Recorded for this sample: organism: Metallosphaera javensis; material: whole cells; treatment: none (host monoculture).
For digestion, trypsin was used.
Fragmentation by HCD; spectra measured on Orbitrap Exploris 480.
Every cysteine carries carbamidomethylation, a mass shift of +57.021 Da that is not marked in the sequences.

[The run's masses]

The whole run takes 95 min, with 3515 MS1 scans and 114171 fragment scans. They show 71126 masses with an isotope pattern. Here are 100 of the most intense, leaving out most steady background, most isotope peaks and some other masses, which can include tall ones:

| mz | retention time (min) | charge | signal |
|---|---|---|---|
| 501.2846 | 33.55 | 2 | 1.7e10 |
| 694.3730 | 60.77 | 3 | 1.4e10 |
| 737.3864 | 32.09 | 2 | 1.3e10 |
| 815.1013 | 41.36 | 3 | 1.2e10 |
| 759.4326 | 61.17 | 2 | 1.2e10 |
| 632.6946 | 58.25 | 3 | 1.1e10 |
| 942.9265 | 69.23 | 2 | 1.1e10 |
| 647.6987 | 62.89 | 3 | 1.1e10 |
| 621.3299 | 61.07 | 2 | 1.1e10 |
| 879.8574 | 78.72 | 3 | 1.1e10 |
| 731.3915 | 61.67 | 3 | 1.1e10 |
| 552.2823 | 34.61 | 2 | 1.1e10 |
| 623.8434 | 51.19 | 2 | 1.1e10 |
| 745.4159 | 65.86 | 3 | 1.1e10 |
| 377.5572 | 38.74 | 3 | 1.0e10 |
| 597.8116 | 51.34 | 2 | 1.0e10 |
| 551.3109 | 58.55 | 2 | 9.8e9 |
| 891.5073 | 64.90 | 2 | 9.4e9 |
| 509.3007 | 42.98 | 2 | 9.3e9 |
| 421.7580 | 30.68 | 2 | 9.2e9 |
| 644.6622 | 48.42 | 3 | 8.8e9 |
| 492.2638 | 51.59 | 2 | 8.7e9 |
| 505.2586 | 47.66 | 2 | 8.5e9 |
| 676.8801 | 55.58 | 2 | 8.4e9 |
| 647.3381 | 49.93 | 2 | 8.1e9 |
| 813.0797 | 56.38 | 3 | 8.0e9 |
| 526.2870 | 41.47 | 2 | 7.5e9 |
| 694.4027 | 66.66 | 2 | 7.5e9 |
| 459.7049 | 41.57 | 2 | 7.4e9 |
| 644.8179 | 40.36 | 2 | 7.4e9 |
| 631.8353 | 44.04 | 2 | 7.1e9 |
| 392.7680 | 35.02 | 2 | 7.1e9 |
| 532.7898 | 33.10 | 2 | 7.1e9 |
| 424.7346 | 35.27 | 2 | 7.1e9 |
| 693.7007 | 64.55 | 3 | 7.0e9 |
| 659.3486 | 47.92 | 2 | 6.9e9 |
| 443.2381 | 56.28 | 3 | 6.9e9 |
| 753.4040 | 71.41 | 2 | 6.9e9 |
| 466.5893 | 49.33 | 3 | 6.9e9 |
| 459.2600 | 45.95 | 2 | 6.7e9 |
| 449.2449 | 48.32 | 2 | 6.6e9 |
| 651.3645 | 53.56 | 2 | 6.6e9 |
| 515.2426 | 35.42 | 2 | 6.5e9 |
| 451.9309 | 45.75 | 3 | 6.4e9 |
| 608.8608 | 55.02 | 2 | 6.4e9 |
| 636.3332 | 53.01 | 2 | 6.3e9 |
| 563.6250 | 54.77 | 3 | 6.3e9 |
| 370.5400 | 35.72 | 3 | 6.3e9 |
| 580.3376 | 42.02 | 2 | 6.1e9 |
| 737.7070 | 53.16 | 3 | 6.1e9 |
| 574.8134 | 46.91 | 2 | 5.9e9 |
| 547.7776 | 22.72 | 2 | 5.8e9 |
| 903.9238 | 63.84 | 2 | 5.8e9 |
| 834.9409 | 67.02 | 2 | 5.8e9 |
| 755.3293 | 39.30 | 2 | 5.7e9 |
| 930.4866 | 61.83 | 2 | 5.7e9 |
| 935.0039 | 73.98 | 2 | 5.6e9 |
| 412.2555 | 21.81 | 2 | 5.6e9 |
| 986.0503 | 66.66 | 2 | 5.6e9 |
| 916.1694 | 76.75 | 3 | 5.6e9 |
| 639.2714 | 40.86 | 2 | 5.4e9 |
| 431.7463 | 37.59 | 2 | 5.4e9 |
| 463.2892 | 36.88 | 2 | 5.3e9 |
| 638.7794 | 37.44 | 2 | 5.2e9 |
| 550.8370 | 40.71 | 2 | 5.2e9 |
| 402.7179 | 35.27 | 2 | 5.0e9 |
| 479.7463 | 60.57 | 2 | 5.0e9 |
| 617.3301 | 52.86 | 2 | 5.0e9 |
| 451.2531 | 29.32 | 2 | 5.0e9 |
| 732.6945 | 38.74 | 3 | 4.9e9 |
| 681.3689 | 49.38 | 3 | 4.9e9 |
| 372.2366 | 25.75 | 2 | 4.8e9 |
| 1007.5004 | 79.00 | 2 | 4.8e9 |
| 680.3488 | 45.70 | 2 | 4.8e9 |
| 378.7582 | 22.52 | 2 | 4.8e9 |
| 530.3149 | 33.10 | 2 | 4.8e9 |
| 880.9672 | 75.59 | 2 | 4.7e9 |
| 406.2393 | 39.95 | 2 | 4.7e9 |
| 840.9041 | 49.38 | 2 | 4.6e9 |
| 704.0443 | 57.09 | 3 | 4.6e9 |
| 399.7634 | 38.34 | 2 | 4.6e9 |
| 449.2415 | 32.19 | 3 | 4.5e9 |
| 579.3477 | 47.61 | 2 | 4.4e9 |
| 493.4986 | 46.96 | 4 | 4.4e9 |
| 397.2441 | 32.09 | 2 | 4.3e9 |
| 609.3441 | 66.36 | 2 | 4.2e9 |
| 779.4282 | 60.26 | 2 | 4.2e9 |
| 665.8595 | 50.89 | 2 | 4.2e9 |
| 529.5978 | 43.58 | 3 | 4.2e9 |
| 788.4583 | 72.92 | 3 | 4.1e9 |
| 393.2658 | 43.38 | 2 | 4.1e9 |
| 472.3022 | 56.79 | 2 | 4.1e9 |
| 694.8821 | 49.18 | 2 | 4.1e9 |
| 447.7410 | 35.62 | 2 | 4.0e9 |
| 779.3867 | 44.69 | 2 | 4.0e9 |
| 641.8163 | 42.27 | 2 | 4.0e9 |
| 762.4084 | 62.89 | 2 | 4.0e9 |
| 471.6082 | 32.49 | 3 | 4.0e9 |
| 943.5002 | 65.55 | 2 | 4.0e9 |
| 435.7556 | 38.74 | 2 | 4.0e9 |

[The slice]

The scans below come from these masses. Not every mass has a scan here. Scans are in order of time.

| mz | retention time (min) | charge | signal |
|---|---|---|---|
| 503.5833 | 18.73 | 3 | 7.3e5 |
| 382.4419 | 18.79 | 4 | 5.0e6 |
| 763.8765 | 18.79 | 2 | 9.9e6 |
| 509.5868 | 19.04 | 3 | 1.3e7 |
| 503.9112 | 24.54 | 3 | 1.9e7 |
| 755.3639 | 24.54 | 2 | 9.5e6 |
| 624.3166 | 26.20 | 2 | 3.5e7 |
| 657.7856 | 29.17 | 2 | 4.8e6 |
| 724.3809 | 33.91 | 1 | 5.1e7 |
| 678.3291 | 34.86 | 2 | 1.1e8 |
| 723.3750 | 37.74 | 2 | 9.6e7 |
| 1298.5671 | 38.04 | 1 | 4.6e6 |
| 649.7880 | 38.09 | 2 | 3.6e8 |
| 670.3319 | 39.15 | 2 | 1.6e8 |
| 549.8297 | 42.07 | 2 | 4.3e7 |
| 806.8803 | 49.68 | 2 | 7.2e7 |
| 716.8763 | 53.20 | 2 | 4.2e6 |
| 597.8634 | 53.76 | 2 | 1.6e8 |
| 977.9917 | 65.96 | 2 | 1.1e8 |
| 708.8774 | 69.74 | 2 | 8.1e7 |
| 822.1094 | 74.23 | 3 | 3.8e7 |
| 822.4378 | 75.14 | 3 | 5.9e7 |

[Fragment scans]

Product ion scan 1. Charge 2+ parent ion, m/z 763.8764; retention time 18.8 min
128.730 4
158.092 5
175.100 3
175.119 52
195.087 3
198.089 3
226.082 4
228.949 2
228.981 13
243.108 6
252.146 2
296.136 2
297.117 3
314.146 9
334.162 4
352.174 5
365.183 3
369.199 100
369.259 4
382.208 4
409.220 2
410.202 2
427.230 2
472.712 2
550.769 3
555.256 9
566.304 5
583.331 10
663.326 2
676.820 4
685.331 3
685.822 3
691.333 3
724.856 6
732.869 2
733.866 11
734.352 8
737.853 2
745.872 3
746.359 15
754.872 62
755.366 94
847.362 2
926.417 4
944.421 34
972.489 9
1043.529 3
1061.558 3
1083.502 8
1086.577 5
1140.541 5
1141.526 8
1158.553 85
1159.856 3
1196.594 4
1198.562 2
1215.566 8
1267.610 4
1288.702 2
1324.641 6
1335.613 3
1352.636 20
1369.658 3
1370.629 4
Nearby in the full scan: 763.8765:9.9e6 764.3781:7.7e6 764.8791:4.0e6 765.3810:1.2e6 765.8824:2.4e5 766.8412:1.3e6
Labelled peaks: 175.119 is y1 +R | 369.199 is y3 +GH | 847.362 is y7 | 944.421 is y8 +P | 472.712 is y8++ | 550.769 is y9++ +R | 243.108 is b2 +QN | 314.146 is b3 +A | 427.230 is b4 +I | 583.331 is b5 +R | 972.489 is b8 +PYE | 1043.529 is b9 +A | 1158.553 is b10 +D | 1215.566 is b11 +G | 1352.636 is b12 +H | 676.820 is b12++ | 158.092 is y1-NH3 | 352.174 is y3-NH3 | 926.417 is y8-H2O | 1083.502 is y9-NH3 | 1267.610 is y11-NH3 | 691.333 is y12-NH3++ | 226.082 is b2-NH3 | 296.136 is b3-H2O | 297.117 is b3-NH3 | 409.220 is b4-H2O | 410.202 is b4-NH3 | 566.304 is b5-NH3 | 1140.541 is b10-H2O | 1141.526 is b10-NH3 | 1335.613 is b12-NH3 | 1324.641 is a12 | 754.872 is parent-H2O++ | 755.366 is parent-NH3++ | 195.087 is int GH
Proposed sequence: QNAIRPYEADGHR
Reliability: almost certain, 99%

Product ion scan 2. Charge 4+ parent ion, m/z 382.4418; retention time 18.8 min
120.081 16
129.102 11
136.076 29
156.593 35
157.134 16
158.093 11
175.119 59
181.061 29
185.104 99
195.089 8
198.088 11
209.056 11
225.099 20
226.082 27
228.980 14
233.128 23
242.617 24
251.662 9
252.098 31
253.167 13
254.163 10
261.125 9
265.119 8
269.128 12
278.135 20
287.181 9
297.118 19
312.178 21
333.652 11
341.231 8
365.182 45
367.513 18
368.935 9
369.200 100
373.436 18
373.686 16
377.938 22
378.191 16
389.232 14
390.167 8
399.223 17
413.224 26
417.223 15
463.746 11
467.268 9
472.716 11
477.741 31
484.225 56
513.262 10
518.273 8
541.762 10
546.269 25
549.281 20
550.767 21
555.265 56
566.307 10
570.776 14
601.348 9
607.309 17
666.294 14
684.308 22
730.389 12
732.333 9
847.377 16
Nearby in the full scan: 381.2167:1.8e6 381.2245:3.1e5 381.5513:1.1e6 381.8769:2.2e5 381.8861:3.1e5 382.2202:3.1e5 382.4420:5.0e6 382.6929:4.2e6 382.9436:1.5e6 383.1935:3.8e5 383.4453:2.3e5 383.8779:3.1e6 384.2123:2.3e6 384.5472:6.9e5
Same neutral mass as scan 1, in a different charge state and at about the same time. Recurring here: scan 1's y1, y3, y7, y8++ and y9++.
Labelled peaks: 175.119 is y1 +R | 312.178 is y2 +H | 156.593 is y2++ | 369.200 is y3 +G | 185.104 is y3++ | 484.225 is y4 +D | 242.617 is y4++ | 555.265 is y5 +A | 278.135 is y5++ | 684.308 is y6 +E | 847.377 is y7 +Y | 472.716 is y8++ +P | 550.767 is y9++ +R | 367.513 is y9+++ | 607.309 is y10++ +I | 158.093 is y1-NH3 | 269.128 is y5-H2O++ | 666.294 is y6-H2O | 333.652 is y6-H2O++ | 541.762 is y9-H2O++ | 225.099 is b2-H2O | 226.082 is b2-NH3 | 297.118 is b3-NH3 | 566.307 is b5-NH3 | 413.224 is b7-H2O++ | 477.741 is b8-H2O++ | 513.262 is b9-H2O++ | 570.776 is b10-H2O++ | 377.938 is parent-H2O++++ | 378.191 is parent-NH3++++ | 195.089 is int GH | 233.128 is int PY-CO | 254.163 is int RP | 261.125 is int PY | 341.231 is int AIR | 390.167 is int PYE | 417.223 is int RPY | 546.269 is int RPYE | 136.076 is Y immonium
Proposed sequence: QNAIRPYEADGHR
Reliability: almost certain, 99%

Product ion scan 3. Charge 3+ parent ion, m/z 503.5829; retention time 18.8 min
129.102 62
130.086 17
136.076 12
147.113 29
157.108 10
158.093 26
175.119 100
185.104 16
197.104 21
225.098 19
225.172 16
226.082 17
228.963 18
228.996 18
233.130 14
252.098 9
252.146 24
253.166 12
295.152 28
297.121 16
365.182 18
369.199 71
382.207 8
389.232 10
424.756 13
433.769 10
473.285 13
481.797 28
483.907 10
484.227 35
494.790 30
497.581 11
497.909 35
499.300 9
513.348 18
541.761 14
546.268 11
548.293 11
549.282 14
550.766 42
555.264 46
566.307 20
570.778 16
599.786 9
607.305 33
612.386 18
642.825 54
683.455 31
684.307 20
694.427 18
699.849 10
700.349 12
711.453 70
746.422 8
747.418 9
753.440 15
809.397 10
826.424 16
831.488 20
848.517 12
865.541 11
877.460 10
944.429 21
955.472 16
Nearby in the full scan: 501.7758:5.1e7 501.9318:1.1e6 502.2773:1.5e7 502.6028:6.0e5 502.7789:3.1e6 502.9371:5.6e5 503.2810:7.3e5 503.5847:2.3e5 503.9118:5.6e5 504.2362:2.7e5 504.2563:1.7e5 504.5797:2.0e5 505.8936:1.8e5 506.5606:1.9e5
Labelled peaks: no ion series assigned
Proposed sequence: no reliable match

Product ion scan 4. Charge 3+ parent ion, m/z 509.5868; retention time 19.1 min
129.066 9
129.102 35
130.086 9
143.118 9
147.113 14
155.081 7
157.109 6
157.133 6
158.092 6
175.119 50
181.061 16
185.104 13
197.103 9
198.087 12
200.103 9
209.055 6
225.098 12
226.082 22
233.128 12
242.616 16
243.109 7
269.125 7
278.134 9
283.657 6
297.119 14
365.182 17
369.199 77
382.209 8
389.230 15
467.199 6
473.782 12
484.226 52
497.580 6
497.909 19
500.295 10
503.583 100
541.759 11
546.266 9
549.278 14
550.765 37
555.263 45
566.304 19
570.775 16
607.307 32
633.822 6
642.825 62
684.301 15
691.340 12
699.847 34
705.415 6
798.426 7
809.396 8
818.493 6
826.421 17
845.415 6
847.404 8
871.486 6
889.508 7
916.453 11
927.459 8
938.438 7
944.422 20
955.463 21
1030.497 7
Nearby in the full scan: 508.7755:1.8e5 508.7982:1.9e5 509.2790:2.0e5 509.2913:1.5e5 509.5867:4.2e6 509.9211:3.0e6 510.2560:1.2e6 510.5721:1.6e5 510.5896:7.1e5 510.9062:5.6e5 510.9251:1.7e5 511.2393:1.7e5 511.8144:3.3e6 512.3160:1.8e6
The same neutral mass as scan 1, at another charge and at about the same time. The peaks in common include scan 1's b2, y1, y3, y8 and y9++.
Labelled peaks: 175.119 is y1 +R | 369.199 is y3 +GH | 185.104 is y3++ | 484.226 is y4 +D | 242.616 is y4++ | 555.263 is y5 +A | 278.134 is y5++ | 684.301 is y6 +E | 944.422 is y8 +PY | 550.765 is y9++ +R | 607.307 is y10++ +I | 642.825 is y11++ +A | 699.847 is y12++ +N | 243.109 is b2 +QN | 157.109 is y1-H2O | 158.092 is y1-NH3 | 467.199 is y4-NH3 | 541.759 is y9-H2O++ | 633.822 is y11-H2O++ | 691.340 is y12-NH3++ | 225.098 is b2-H2O | 226.082 is b2-NH3 | 297.119 is b3-NH3 | 566.304 is b5-NH3 | 283.657 is b5-NH3++ | 826.421 is b7-NH3 | 955.463 is b8-NH3 | 570.775 is b10-H2O++ | 503.583 is parent-H2O+++ | 546.266 is int RPYE
Proposed sequence: QNAIRPYEADGHR
Reliability: almost certain, 99%

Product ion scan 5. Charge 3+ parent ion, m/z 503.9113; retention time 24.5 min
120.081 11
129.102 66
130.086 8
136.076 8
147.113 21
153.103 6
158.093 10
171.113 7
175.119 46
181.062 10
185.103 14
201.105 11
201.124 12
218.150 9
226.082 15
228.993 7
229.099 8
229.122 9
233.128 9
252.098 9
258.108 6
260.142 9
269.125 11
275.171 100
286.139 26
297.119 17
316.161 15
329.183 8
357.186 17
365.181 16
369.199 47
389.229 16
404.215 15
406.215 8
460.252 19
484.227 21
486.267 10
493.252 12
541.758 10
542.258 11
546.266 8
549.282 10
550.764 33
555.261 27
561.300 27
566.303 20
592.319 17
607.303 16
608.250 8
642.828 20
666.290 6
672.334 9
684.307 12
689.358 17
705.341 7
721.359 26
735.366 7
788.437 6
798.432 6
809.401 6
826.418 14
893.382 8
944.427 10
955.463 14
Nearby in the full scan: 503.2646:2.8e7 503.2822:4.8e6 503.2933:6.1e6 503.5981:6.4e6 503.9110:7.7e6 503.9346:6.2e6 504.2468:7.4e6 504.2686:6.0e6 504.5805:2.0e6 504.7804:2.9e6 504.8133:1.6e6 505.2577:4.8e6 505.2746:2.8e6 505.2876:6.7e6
Against scan 2, this peptide measures about 17.03 Da lighter. The peaks in common include that scan's y1, y3, y3++, y4, y5, y6, y9++ and y10++.
Labelled peaks: 175.119 is y1 +R | 369.199 is y3 +GH | 185.103 is y3++ | 484.227 is y4 +D | 555.261 is y5 +A | 684.307 is y6 +E | 944.427 is y8 +PY | 550.764 is y9++ +R | 607.303 is y10++ +I | 642.828 is y11++ +A | 226.082 is b2 +[Gln->pyro-Glu]-QN | 297.119 is b3 +A | 566.303 is b5 +IR | 826.418 is b7 +PY | 955.463 is b8 +E | 158.093 is y1-NH3 | 666.290 is y6-H2O | 541.758 is y9-H2O++ | 542.258 is y9-NH3++ | 549.282 is b5-NH3 | 809.401 is b7-NH3 | 269.125 is a3 | 546.266 is int RPYE | 136.076 is Y immonium
Proposed sequence: [Gln->pyro-Glu]-QNAIRPYEADGHR
Reliability: almost certain, 99%
Likely co-fragmented peptide: IHGGAGVEVQTGVER, 3+, precursor 503.60. Ions: 460.252 is y4 | 493.252 is b6 | 561.300 is y5 | 592.319 is b7 | 689.358 is y6 | 721.359 is b8

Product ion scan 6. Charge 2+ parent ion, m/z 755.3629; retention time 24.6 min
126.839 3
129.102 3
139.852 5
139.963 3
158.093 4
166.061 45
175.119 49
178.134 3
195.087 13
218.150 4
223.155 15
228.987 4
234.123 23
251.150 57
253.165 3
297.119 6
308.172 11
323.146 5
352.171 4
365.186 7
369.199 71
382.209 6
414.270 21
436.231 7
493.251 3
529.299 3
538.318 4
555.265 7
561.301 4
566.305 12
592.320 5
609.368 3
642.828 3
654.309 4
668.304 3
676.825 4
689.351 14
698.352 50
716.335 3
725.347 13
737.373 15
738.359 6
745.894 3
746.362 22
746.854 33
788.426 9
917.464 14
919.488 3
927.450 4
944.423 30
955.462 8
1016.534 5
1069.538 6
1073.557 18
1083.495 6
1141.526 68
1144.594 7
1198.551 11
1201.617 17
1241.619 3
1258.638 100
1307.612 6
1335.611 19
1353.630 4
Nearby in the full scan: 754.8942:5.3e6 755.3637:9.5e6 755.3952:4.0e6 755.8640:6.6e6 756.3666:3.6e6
The same neutral mass as scan 5, in a different charge state and at about the same time. The peaks in common include that scan's b3, b5, b8, y1, y3, y5, y8 and y11++.
Labelled peaks: 175.119 is y1 +R | 369.199 is y3 +GH | 555.265 is y5 +AD | 944.423 is y8 +PYE | 642.828 is y11++ +AIR | 297.119 is b3 +[Gln->pyro-Glu]-QNA | 566.305 is b5 +IR | 955.462 is b8 +PYE | 1141.526 is b10 +AD | 1198.551 is b11 +G | 1335.611 is b12 +H | 668.304 is b12++ | 158.093 is y1-NH3 | 352.171 is y3-NH3 | 1083.495 is y9-NH3 | 1307.612 is a12 | 746.362 is parent-H2O++ | 746.854 is parent-NH3++
Proposed sequence: [Gln->pyro-Glu]-QNAIRPYEADGHR
Reliability: almost certain, 99%
Likely co-fragmented peptide: IHGGAGVEVQTGVER, 2+, precursor 754.89. Ions: 251.150 is b2 | 308.172 is b3 | 436.231 is b5 | 493.251 is b6 | 561.301 is y5 | 592.320 is b7 | 788.426 is y7 | 917.464 is y8 | 1016.534 is y9 | 1073.557 is y10 | 1144.594 is y11 | 1201.617 is y12 | 1258.638 is y13

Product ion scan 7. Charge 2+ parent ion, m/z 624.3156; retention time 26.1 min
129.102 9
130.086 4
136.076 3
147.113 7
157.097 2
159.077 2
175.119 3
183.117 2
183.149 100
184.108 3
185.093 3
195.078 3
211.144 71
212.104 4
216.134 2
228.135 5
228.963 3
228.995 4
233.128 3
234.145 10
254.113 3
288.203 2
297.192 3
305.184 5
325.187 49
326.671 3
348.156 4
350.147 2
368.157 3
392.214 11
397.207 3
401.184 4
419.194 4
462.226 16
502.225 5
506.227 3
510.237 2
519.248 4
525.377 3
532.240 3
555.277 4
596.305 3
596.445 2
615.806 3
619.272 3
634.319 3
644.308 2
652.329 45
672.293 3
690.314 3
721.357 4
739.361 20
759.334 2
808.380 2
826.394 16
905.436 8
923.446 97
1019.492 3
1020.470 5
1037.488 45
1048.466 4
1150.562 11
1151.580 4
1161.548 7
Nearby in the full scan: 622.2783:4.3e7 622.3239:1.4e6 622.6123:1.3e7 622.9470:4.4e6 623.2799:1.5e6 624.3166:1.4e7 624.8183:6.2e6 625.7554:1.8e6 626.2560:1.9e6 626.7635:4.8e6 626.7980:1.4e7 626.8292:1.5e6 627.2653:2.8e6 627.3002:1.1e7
Labelled peaks: 147.113 is y1 +K | 234.145 is y2 +S | 305.184 is y3 +A | 392.214 is y4 +S | 555.277 is y5 +Y | 652.329 is y6 +P | 326.671 is y6++ | 739.361 is y7 +S | 826.394 is y8 +S | 923.446 is y9 +P | 462.226 is y9++ | 1037.488 is y10 +N | 519.248 is y10++ | 211.144 is b2 +PL | 325.187 is b3 +N | 596.305 is b6 +PSS | 129.102 is y1-H2O | 130.086 is y1-NH3 | 216.134 is y2-H2O | 634.319 is y6-H2O | 721.357 is y7-H2O | 808.380 is y8-H2O | 905.436 is y9-H2O | 1020.470 is y10-NH3 | 183.149 is a2 | 297.192 is a3 | 615.806 is parent-NH3++ | 157.097 is int PS-CO | 159.077 is int SA | 184.108 is int NP-CO | 185.093 is int PS | 212.104 is int NP | 228.135 is int LN | 348.156 is int SPY | 419.194 is int PYSA | 506.227 is int PYSAS | 532.240 is int PSSPY | 619.272 is int PSSPYS | 136.076 is Y immonium
Proposed sequence: PLNPSSPYSASK
Reliability: almost certain, 99%

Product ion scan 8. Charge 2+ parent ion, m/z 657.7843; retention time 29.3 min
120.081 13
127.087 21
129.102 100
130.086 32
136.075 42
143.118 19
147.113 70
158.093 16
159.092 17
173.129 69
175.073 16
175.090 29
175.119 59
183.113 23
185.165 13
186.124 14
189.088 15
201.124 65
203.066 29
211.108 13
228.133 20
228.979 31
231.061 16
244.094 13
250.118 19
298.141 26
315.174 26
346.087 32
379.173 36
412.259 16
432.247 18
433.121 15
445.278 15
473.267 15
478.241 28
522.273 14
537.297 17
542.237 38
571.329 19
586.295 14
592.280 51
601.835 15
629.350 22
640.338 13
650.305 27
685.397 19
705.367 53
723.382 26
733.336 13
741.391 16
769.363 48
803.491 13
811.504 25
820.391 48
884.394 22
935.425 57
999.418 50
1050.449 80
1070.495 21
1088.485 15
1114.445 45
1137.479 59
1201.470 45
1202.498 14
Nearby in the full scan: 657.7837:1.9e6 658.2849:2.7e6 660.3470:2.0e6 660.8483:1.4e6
Labelled peaks: 175.119 is y1 +R | 379.173 is y3 +GM[Oxidation] | 542.237 is y4 +Y | 769.363 is y6 +IN | 884.394 is y7 +D | 999.418 is y8 +D | 1114.445 is y9 +D | 1201.470 is y10 +S | 201.124 is b2 +LS | 158.093 is y1-NH3 | 315.174 is y3-CH4SO | 478.241 is y4-CH4SO | 592.280 is y5-CH4SO | 705.367 is y6-CH4SO | 820.391 is y7-CH4SO | 935.425 is y8-CH4SO | 1050.449 is y9-CH4SO | 1137.479 is y10-CH4SO | 183.113 is b2-H2O | 298.141 is b3-H2O | 173.129 is a2 | 346.087 is int DDD | 433.121 is int SDDD | 136.075 is Y immonium
Proposed sequence: LSDDDINYGM[Oxidation]R
Reliability: almost certain, 99%

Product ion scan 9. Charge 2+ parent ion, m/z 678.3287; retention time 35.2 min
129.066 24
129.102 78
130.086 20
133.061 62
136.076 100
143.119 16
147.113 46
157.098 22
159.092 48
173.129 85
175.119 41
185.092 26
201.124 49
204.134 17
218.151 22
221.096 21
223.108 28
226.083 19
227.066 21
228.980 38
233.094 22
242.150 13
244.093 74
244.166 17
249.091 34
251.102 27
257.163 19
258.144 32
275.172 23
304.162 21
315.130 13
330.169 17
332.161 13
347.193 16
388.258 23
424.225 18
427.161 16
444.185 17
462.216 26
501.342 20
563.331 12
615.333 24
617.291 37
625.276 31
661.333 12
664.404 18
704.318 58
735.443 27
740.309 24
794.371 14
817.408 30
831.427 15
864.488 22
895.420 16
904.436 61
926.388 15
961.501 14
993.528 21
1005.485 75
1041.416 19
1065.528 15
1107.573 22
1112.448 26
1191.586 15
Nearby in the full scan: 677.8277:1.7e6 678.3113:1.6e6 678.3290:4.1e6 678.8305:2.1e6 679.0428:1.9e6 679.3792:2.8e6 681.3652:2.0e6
Labelled peaks: 147.113 is y1 +K | 275.172 is y2 +Q | 388.258 is y3 +L | 501.342 is y4 +L | 664.404 is y5 +Y | 735.443 is y6 +A | 864.488 is y7 +E | 993.528 is y8 +E | 1107.573 is y9 +N | 249.091 is b2 +M[Oxidation]T | 129.102 is y1-H2O | 130.086 is y1-NH3 | 257.163 is y2-H2O | 258.144 is y2-NH3 | 1191.586 is y10-NH3 | 185.092 is b2-CH4SO | 221.096 is a2 | 136.076 is Y immonium
Proposed sequence: M[Oxidation]TNEEAYLLQK
Reliability: almost certain, 99%
Likely co-fragmented peptide: DQADWDYDEAK, 2+, precursor 678.27. Ions: 218.151 is y2 | 244.093 is b2 | 315.130 is b3 | 347.193 is y3 | 740.309 is y6 | 926.388 is y7 | 1041.416 is y8

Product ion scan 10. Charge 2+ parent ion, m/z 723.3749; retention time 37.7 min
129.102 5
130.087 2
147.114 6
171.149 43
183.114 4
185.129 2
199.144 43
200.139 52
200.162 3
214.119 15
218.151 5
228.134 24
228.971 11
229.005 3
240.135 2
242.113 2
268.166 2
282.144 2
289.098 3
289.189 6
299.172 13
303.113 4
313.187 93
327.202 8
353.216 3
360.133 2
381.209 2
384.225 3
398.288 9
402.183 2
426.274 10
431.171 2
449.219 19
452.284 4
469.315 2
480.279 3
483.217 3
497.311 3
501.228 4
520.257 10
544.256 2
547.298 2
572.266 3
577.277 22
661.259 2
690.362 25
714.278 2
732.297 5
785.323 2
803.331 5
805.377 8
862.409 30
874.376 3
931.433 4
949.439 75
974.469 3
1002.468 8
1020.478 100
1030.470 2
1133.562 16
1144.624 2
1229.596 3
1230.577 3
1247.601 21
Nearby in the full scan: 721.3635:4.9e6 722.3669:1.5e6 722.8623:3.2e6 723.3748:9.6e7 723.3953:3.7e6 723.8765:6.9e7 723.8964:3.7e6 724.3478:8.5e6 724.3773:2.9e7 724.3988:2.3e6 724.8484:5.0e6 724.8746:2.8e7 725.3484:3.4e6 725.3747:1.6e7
Labelled peaks: 147.114 is y1 +K | 218.151 is y2 +A | 289.189 is y3 +A | 449.219 is y4 +C | 520.257 is y5 +A | 577.277 is y6 +G | 690.362 is y7 +L | 862.409 is y9 +GD | 949.439 is y10 +S | 1020.478 is y11 +A | 1133.562 is y12 +I | 1247.601 is y13 +N | 199.144 is b2 +VV | 313.187 is b3 +N | 426.274 is b4 +I | 497.311 is b5 +A | 129.102 is y1-H2O | 130.087 is y1-NH3 | 200.139 is y2-H2O | 931.433 is y10-H2O | 1002.468 is y11-H2O | 1229.596 is y13-H2O | 1230.577 is y13-NH3 | 480.279 is b5-NH3 | 171.149 is a2 | 469.315 is a5 | 185.129 is int IA | 214.119 is int VN | 228.134 is int NI | 289.098 is int GAC | 299.172 is int NIA | 303.113 is int ACA | 327.202 is int VNI | 360.133 is int GACA | 402.183 is int LGAC
Proposed sequence: VVNIASGDLGACAAK
Reliability: almost certain, 99%

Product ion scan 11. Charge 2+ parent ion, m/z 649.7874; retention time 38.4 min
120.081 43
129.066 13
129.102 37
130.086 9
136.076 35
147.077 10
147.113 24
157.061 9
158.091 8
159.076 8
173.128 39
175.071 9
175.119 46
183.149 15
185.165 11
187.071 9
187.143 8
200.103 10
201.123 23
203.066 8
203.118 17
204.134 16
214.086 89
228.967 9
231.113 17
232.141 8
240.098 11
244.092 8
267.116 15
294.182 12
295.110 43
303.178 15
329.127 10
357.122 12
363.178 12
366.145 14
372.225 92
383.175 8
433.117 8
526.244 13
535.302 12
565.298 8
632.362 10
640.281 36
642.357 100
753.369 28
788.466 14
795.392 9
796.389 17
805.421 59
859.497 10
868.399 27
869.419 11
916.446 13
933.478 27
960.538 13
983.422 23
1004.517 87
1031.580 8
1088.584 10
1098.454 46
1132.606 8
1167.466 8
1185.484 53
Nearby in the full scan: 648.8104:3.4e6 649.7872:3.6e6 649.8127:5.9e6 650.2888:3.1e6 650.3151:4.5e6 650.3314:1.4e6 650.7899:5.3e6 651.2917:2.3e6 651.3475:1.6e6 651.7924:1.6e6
Relative to scan 8, the neutral mass is about 15.99 Da lighter. Recurring here: scan 8's b2 and y1. Shifted by that mass: that scan's y3 to 363.178, y4 to 526.244, y6 to 753.369, y7 to 868.399, y8 to 983.422.
Labelled peaks: 175.119 is y1 +R | 363.178 is y3 +GM | 526.244 is y4 +Y | 640.281 is y5 +N | 753.369 is y6 +I | 868.399 is y7 +D | 983.422 is y8 +D | 1098.454 is y9 +D | 1185.484 is y10 +S | 201.123 is b2 +LS | 158.091 is y1-NH3 | 1167.466 is y10-H2O | 173.128 is a2 | 433.117 is int SDDD | 136.076 is Y immonium
Proposed sequence: LSDDDINYGMR
Reliability: almost certain, 99%
Likely co-fragmented peptide: FM[Oxidation]AQYPIEAGR, 2+, precursor 649.81. Ions: 232.141 is y2 | 295.110 is b2 | 303.178 is y3 | 642.357 is y6 | 805.421 is y7 | 933.478 is y8 | 1004.517 is y9

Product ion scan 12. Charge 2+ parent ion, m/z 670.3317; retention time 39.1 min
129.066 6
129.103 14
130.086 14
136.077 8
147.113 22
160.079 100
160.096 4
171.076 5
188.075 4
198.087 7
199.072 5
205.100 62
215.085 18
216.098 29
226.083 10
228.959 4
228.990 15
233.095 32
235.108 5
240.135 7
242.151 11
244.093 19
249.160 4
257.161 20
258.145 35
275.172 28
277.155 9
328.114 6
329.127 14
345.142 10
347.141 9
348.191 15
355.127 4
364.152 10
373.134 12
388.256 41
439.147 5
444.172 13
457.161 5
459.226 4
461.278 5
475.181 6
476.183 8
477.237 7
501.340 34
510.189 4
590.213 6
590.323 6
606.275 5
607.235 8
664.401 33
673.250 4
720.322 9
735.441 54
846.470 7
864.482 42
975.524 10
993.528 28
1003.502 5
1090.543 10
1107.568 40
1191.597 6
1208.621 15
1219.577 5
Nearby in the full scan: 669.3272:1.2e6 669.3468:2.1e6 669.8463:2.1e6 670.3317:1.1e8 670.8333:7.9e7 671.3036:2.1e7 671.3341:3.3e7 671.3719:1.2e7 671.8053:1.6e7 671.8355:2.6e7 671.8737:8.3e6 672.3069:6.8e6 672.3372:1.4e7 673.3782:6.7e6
Compared with scan 9, the neutral mass is about 15.99 Da lighter. The peaks in common include that scan's y2, y3, y4, y5, y6, y7, y8 and y9. Shifted by that mass: that scan's b2 to 233.095.
Labelled peaks: 147.113 is y1 +K | 275.172 is y2 +Q | 388.256 is y3 +L | 501.340 is y4 +L | 664.401 is y5 +Y | 735.441 is y6 +A | 864.482 is y7 +E | 993.528 is y8 +E | 1107.568 is y9 +N | 1208.621 is y10 +T | 233.095 is b2 +MT | 347.141 is b3 +N | 476.183 is b4 +E | 129.103 is y1-H2O | 130.086 is y1-NH3 | 257.161 is y2-H2O | 258.145 is y2-NH3 | 846.470 is y7-H2O | 975.524 is y8-H2O | 1090.543 is y9-NH3 | 1191.597 is y10-NH3 | 215.085 is b2-H2O | 329.127 is b3-H2O | 205.100 is a2 | 198.087 is int TN-H2O | 216.098 is int TN | 226.083 is int NE-H2O | 235.108 is int AY | 242.151 is int LQ | 244.093 is int NE | 249.160 is int YL-CO | 277.155 is int YL | 345.142 is int TNE | 348.191 is int AYL | 355.127 is int NEE-H2O | 364.152 is int EAY | 373.134 is int NEE | 444.172 is int NEEA | 461.278 is int AYLL | 477.237 is int EAYL | 136.077 is Y immonium
Proposed sequence: MTNEEAYLLQK
Reliability: almost certain, 99%

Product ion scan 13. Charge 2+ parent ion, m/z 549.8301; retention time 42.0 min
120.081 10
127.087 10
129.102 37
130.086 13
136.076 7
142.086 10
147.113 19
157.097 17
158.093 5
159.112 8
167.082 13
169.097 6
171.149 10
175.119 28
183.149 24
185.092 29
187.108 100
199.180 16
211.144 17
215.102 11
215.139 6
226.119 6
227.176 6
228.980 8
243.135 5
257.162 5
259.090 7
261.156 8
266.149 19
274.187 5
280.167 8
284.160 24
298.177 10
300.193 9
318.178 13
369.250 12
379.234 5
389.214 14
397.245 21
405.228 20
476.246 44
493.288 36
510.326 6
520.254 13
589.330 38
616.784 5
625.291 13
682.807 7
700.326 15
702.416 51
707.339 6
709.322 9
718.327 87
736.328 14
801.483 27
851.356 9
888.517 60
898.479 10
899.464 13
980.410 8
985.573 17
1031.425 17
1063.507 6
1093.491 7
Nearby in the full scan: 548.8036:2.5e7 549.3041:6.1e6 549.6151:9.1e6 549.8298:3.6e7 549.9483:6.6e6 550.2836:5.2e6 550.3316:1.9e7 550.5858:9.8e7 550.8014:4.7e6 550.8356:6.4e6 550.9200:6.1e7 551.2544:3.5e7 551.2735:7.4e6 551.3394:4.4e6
Labelled peaks: 147.113 is y1 +K | 261.156 is y2 +N | 318.178 is y3 +G | 389.214 is y4 +A | 476.246 is y5 +S | 589.330 is y6 +I | 702.416 is y7 +L | 801.483 is y8 +V | 888.517 is y9 +S | 985.573 is y10 +P | 493.288 is y10++ | 211.144 is b2 +LP | 298.177 is b3 +S | 397.245 is b4 +V | 510.326 is b5 +L | 129.102 is y1-H2O | 130.086 is y1-NH3 | 280.167 is b3-H2O | 379.234 is b4-H2O | 183.149 is a2 | 369.250 is a4 | 266.149 is int PSV-H2O | 284.160 is int PSV | 300.193 is int SVL
Proposed sequence: LPSVLISAGNK
Reliability: almost certain, 99%
Likely co-fragmented peptide: DVADRLEDSEDMVR, 3+, precursor 550.59. Ions: 175.119 is y1 | 215.102 is b2 | 274.187 is y2 | 405.228 is y3 | 520.254 is y4 | 736.328 is y6 | 851.356 is y7 | 1093.491 is y9

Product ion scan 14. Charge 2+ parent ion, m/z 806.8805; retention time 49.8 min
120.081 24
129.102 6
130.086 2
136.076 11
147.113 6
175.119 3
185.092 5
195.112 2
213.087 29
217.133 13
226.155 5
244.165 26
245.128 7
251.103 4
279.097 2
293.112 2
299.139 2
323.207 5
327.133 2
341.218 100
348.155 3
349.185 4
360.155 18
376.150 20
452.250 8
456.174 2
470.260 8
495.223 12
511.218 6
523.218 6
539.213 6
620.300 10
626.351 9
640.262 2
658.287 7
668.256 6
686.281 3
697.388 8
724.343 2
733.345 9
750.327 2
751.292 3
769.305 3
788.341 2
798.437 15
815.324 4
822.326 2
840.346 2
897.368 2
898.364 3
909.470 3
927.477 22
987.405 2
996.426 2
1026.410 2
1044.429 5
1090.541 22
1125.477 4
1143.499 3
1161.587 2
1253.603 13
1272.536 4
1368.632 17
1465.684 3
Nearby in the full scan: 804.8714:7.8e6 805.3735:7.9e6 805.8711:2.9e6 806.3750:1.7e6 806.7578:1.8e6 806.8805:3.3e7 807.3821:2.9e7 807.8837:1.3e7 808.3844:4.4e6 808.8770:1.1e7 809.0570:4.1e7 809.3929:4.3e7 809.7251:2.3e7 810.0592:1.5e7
Labelled peaks: 147.113 is y1 +K | 244.165 is y2 +P | 341.218 is y3 +P | 470.260 is y4 +E | 626.351 is y6 +GV | 697.388 is y7 +A | 798.437 is y8 +T | 927.477 is y9 +E | 1090.541 is y10 +Y | 1253.603 is y11 +Y | 1368.632 is y12 +D | 1465.684 is y13 +P | 733.345 is y13++ | 245.128 is b2 +FP | 360.155 is b3 +D | 523.218 is b4 +Y | 686.281 is b5 +Y | 815.324 is b6 +E | 987.405 is b8 +TA | 1044.429 is b9 +G | 1143.499 is b10 +V | 1272.536 is b11 +E | 129.102 is y1-H2O | 130.086 is y1-NH3 | 226.155 is y2-H2O | 323.207 is y3-H2O | 452.250 is y4-H2O | 909.470 is y9-H2O | 724.343 is y13-H2O++ | 898.364 is b7-H2O | 217.133 is a2 | 495.223 is a4 | 658.287 is a5 | 185.092 is int PD-CO | 195.112 is int PP | 213.087 is int PD | 251.103 is int DY-CO | 279.097 is int DY | 293.112 is int YE | 299.139 is int YY-CO | 327.133 is int YY | 376.150 is int PDY | 456.174 is int YYE | 539.213 is int PDYY | 668.256 is int PDYYE | 769.305 is int PDYYET | 120.081 is F immonium | 136.076 is Y immonium
Proposed sequence: FPDYYETAGVEPPK
Reliability: almost certain, 99%

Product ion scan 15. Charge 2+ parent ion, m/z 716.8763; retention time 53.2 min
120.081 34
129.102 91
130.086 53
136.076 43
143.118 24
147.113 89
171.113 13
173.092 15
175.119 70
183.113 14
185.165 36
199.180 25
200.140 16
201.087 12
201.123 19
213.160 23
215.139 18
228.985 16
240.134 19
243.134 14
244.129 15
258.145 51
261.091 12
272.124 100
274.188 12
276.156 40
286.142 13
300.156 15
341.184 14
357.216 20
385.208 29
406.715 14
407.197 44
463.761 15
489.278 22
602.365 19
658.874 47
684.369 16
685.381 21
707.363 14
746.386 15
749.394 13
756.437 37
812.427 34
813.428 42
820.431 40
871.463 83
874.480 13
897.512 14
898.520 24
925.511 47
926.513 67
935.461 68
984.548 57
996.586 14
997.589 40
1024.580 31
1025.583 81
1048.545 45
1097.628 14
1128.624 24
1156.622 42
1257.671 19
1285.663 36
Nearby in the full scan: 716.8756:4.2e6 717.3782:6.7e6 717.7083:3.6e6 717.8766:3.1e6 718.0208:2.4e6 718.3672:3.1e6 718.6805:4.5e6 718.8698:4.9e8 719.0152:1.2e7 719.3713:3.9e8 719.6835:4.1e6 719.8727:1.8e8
Labelled peaks: 175.119 is y1 +R | 274.188 is y2 +V | 489.278 is y5 +GTG | 602.365 is y6 +L | 749.394 is y7 +M[Oxidation] | 820.431 is y8 +A | 935.461 is y9 +D | 286.142 is b3 +ADV | 684.369 is b7 | 756.437 is y8-CH4SO | 871.463 is y9-CH4SO | 258.145 is a3
Proposed sequence: ADVLVDAM[Oxidation]LGTGVR
Reliability: about even, 55%
Close rivals: ADVVLDAM[Oxidation]LGTGVR (about even, 45%)
These differ by one swap of neighbours.

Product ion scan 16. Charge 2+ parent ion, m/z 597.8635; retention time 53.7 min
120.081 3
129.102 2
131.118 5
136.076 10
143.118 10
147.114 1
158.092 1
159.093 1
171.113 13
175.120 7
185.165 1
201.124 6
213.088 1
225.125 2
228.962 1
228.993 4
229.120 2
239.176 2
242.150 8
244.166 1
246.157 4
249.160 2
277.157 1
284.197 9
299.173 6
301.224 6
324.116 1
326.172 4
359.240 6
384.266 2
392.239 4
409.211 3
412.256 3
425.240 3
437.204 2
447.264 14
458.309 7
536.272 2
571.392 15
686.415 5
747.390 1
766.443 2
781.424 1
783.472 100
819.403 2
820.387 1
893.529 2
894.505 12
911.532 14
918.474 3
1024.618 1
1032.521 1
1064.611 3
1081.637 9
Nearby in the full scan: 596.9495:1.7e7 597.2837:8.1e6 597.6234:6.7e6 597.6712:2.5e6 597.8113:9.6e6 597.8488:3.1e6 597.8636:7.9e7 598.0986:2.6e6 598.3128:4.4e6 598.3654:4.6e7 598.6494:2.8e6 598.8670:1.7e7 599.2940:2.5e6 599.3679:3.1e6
Labelled peaks: 175.120 is y1 +R | 246.157 is y2 +A | 359.240 is y3 +I | 458.309 is y4 +V | 571.392 is y5 +I | 686.415 is y6 +D | 783.472 is y7 +P | 392.239 is y7++ | 911.532 is y8 +Q | 1024.618 is y9 +I | 1081.637 is y10 +G | 171.113 is b2 +IG | 284.197 is b3 +I | 412.256 is b4 +Q | 158.092 is y1-NH3 | 766.443 is y7-NH3 | 893.529 is y8-H2O | 894.505 is y8-NH3 | 447.264 is y8-H2O++ | 1064.611 is y10-NH3 | 143.118 is a2 | 201.124 is int DI-CO | 213.088 is int PD | 229.120 is int DI | 242.150 is int IQ | 299.173 is int GIQ | 326.172 is int PDI | 425.240 is int PDIV
Proposed sequence: IGIQPDIVIAR
Reliability: almost certain, 99%

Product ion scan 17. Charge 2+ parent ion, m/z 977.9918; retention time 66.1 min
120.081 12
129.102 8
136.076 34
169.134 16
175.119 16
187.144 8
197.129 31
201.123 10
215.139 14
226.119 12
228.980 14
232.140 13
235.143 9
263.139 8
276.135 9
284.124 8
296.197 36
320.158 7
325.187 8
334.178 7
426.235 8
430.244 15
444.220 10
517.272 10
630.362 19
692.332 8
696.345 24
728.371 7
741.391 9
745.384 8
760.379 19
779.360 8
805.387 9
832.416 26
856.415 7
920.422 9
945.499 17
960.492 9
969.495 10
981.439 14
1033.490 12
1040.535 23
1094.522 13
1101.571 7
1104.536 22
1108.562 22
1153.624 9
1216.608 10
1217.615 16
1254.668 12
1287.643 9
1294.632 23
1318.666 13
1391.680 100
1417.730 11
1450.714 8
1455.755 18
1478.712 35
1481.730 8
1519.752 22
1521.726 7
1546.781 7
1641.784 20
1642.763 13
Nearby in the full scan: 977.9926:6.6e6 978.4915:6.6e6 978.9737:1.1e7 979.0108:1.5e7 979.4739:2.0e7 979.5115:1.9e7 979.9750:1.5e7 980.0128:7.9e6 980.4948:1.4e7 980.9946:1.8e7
Labelled peaks: 175.119 is y1 +R | 430.244 is y4 +PAS | 517.272 is y5 +S | 630.362 is y6 +L | 745.384 is y7 +D | 832.416 is y8 +S | 945.499 is y9 +L | 1108.562 is y10 +Y | 1294.632 is y12 +GE | 1391.680 is y13 +P | 696.345 is y13++ | 1478.712 is y14 +S | 1641.784 is y15 +Y | 215.139 is b2 +IT | 197.129 is b2-H2O | 296.197 is b3-H2O | 187.144 is a2 | 201.123 is int TV | 235.143 is int VY-CO | 263.139 is int VY | 284.124 is int PGE | 136.076 is Y immonium
Proposed sequence: ITVYSPGEYLSDLSPASR
Reliability: almost certain, 99%
Likely co-fragmented peptide: FAGAEYTIALDTIM[Oxidation]PDGR, 2+, precursor 978.97. Ions: 232.140 is y2 | 276.135 is b3 | 444.220 is y4 | 805.387 is y7 | 1104.536 is y10 | 1217.615 is y11 | 1318.666 is y12 | 1481.730 is y13

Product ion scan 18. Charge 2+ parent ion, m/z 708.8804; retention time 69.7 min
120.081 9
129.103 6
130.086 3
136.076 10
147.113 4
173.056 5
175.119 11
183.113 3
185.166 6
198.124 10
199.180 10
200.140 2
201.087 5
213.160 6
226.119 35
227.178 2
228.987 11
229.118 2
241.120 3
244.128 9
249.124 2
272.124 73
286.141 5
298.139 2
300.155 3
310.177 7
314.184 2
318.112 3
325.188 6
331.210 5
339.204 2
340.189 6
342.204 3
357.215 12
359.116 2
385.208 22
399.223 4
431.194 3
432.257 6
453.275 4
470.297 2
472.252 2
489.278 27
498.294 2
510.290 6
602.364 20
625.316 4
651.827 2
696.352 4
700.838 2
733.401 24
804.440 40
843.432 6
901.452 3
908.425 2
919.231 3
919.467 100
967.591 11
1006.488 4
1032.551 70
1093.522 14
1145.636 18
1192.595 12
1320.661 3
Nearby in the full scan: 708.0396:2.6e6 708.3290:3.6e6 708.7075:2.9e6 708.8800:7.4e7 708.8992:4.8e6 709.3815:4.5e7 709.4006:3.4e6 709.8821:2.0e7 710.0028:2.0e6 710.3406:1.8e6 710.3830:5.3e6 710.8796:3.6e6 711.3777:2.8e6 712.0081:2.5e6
Labelled peaks: 175.119 is y1 +R | 331.210 is y3 +GV | 432.257 is y4 +T | 489.278 is y5 +G | 602.364 is y6 +L | 733.401 is y7 +M | 804.440 is y8 +A | 919.467 is y9 +D | 286.141 is b3 +ADV | 399.223 is b4 +L | 498.294 is b5 +V | 314.184 is y3-NH3 | 472.252 is y5-NH3 | 901.452 is y9-H2O | 470.297 is a5 | 318.112 is int DAM | 431.194 is int DAML
Proposed sequence: ADVLVDAMLGTGVR
Reliability: almost certain, 99%

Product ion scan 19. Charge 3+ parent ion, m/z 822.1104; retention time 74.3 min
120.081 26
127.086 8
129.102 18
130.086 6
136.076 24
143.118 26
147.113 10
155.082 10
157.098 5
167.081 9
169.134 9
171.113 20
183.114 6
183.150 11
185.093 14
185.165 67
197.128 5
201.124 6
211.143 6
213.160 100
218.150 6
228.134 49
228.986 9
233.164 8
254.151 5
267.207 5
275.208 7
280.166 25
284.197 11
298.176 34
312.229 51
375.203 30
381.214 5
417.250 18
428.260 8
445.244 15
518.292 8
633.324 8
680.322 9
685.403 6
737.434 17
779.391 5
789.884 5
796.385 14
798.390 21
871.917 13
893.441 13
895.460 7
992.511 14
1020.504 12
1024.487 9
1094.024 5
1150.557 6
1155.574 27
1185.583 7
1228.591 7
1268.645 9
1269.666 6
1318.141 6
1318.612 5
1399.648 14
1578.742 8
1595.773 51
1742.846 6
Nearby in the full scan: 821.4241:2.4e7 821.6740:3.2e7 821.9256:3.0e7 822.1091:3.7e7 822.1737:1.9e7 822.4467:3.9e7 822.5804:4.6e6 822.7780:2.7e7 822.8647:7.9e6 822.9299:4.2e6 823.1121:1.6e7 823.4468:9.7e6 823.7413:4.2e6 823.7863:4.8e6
Labelled peaks: 147.113 is y1 +K | 275.208 is y2 +K | 518.292 is y4 +NE | 633.324 is y5 +D | 796.385 is y6 +Y | 895.460 is y7 +V | 1024.487 is y8 +E | 1228.591 is y10 +GF | 1399.648 is y12 +GN | 1595.773 is y14 +PV | 798.390 is y14++ | 1742.846 is y15 +F | 871.917 is y15++ | 1020.504 is y18++ +PSL | 213.160 is b2 +LV | 312.229 is b3 +V | 129.102 is y1-H2O | 130.086 is y1-NH3 | 1578.742 is y14-NH3 | 789.884 is y14-NH3++ | 185.165 is a2 | 157.098 is int VG | 167.081 is int PS-H2O | 169.134 is int PV-CO | 183.114 is int SL-H2O | 183.150 is int LP-CO | 185.093 is int PS | 197.128 is int PV | 201.124 is int SL | 211.143 is int LP | 254.151 is int PVG | 280.166 is int LPS-H2O | 298.176 is int LPS | 445.244 is int PSLF | 120.081 is F immonium | 136.076 is Y immonium
Proposed sequence: LVVLPSLFPVGNGFEVYDNEKK
Reliability: almost certain, 99%

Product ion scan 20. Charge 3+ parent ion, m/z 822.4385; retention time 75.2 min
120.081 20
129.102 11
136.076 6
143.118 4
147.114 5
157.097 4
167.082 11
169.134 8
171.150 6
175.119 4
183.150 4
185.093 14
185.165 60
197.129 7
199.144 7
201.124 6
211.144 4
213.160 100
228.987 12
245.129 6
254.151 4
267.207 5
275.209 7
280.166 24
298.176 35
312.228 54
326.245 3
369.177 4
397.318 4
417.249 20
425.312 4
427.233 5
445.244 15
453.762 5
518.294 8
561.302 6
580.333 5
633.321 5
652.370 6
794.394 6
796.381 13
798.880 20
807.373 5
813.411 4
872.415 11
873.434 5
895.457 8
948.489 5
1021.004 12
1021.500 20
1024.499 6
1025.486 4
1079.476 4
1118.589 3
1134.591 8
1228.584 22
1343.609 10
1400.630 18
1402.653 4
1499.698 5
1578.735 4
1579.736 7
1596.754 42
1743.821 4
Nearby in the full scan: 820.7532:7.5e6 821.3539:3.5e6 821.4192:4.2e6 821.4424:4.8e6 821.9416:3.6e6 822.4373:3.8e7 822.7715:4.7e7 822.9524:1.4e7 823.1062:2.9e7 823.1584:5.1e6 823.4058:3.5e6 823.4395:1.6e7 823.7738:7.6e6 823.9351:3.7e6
Compared with scan 19, the neutral mass is about 0.98 Da heavier. Shared peaks include that scan's y1, y2, y4, y5, y6, y7, y8 and y10. Shifted by that mass, divided by the ion's charge: scan 19's y12 to 1400.630, y14 to 1596.754, y14++ to 798.880, y15 to 1743.821, y15++ to 872.415.
Labelled peaks: 147.114 is y1 +K | 275.209 is y2 +K | 518.294 is y4 +NE | 633.321 is y5 +D | 796.381 is y6 +Y | 895.457 is y7 +V | 1024.499 is y8 +E | 1228.584 is y10 +GF | 1343.609 is y11 +N[Deamidated] | 1400.630 is y12 +G | 1499.698 is y13 +V | 1596.754 is y14 +P | 798.880 is y14++ | 1743.821 is y15 +F | 872.415 is y15++ | 1021.004 is y18++ +PSL | 213.160 is b2 +LV | 312.228 is b3 +V | 425.312 is b4 +L | 129.102 is y1-H2O | 1578.735 is y14-H2O | 1579.736 is y14-NH3 | 185.165 is a2 | 397.318 is a4 | 157.097 is int VG | 167.082 is int PS-H2O | 169.134 is int PV-CO | 171.150 is int VV-CO | 183.150 is int LP-CO | 185.093 is int PS | 197.129 is int PV | 199.144 is int VV | 201.124 is int SL | 211.144 is int LP | 245.129 is int FP | 254.151 is int PVG | 280.166 is int LPS-H2O | 298.176 is int LPS | 369.177 is int PVGN[Deamidated] | 445.244 is int PSLF | 120.081 is F immonium | 136.076 is Y immonium | 1021.500 is y18++ 13C
Proposed sequence: LVVLPSLFPVGN[Deamidated]GFEVYDNEKK
Reliability: almost certain, 99%

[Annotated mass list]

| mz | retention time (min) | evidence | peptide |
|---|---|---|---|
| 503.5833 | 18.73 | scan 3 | unknown |
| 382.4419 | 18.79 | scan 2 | QNAIRPYEADGHR |
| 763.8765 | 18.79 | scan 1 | QNAIRPYEADGHR |
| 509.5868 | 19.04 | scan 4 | QNAIRPYEADGHR |
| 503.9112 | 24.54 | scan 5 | [Gln->pyro-Glu]-QNAIRPYEADGHR |
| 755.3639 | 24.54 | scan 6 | [Gln->pyro-Glu]-QNAIRPYEADGHR |
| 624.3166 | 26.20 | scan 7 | PLNPSSPYSASK |
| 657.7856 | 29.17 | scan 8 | LSDDDINYGM[Oxidation]R |
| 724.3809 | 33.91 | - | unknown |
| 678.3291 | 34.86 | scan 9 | M[Oxidation]TNEEAYLLQK |
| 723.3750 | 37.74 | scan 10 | VVNIASGDLGACAAK |
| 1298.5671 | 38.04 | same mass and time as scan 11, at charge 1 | LSDDDINYGMR |
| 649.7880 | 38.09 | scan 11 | LSDDDINYGMR |
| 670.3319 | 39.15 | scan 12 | MTNEEAYLLQK |
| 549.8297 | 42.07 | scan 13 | LPSVLISAGNK |
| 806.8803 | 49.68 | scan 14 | FPDYYETAGVEPPK |
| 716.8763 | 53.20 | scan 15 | ADVLVDAM[Oxidation]LGTGVR (uncertain) |
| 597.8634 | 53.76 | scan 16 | IGIQPDIVIAR |
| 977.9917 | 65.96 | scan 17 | ITVYSPGEYLSDLSPASR |
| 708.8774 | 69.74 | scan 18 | ADVLVDAMLGTGVR |
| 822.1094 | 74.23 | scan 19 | LVVLPSLFPVGNGFEVYDNEKK |
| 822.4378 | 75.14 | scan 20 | LVVLPSLFPVGN[Deamidated]GFEVYDNEKK |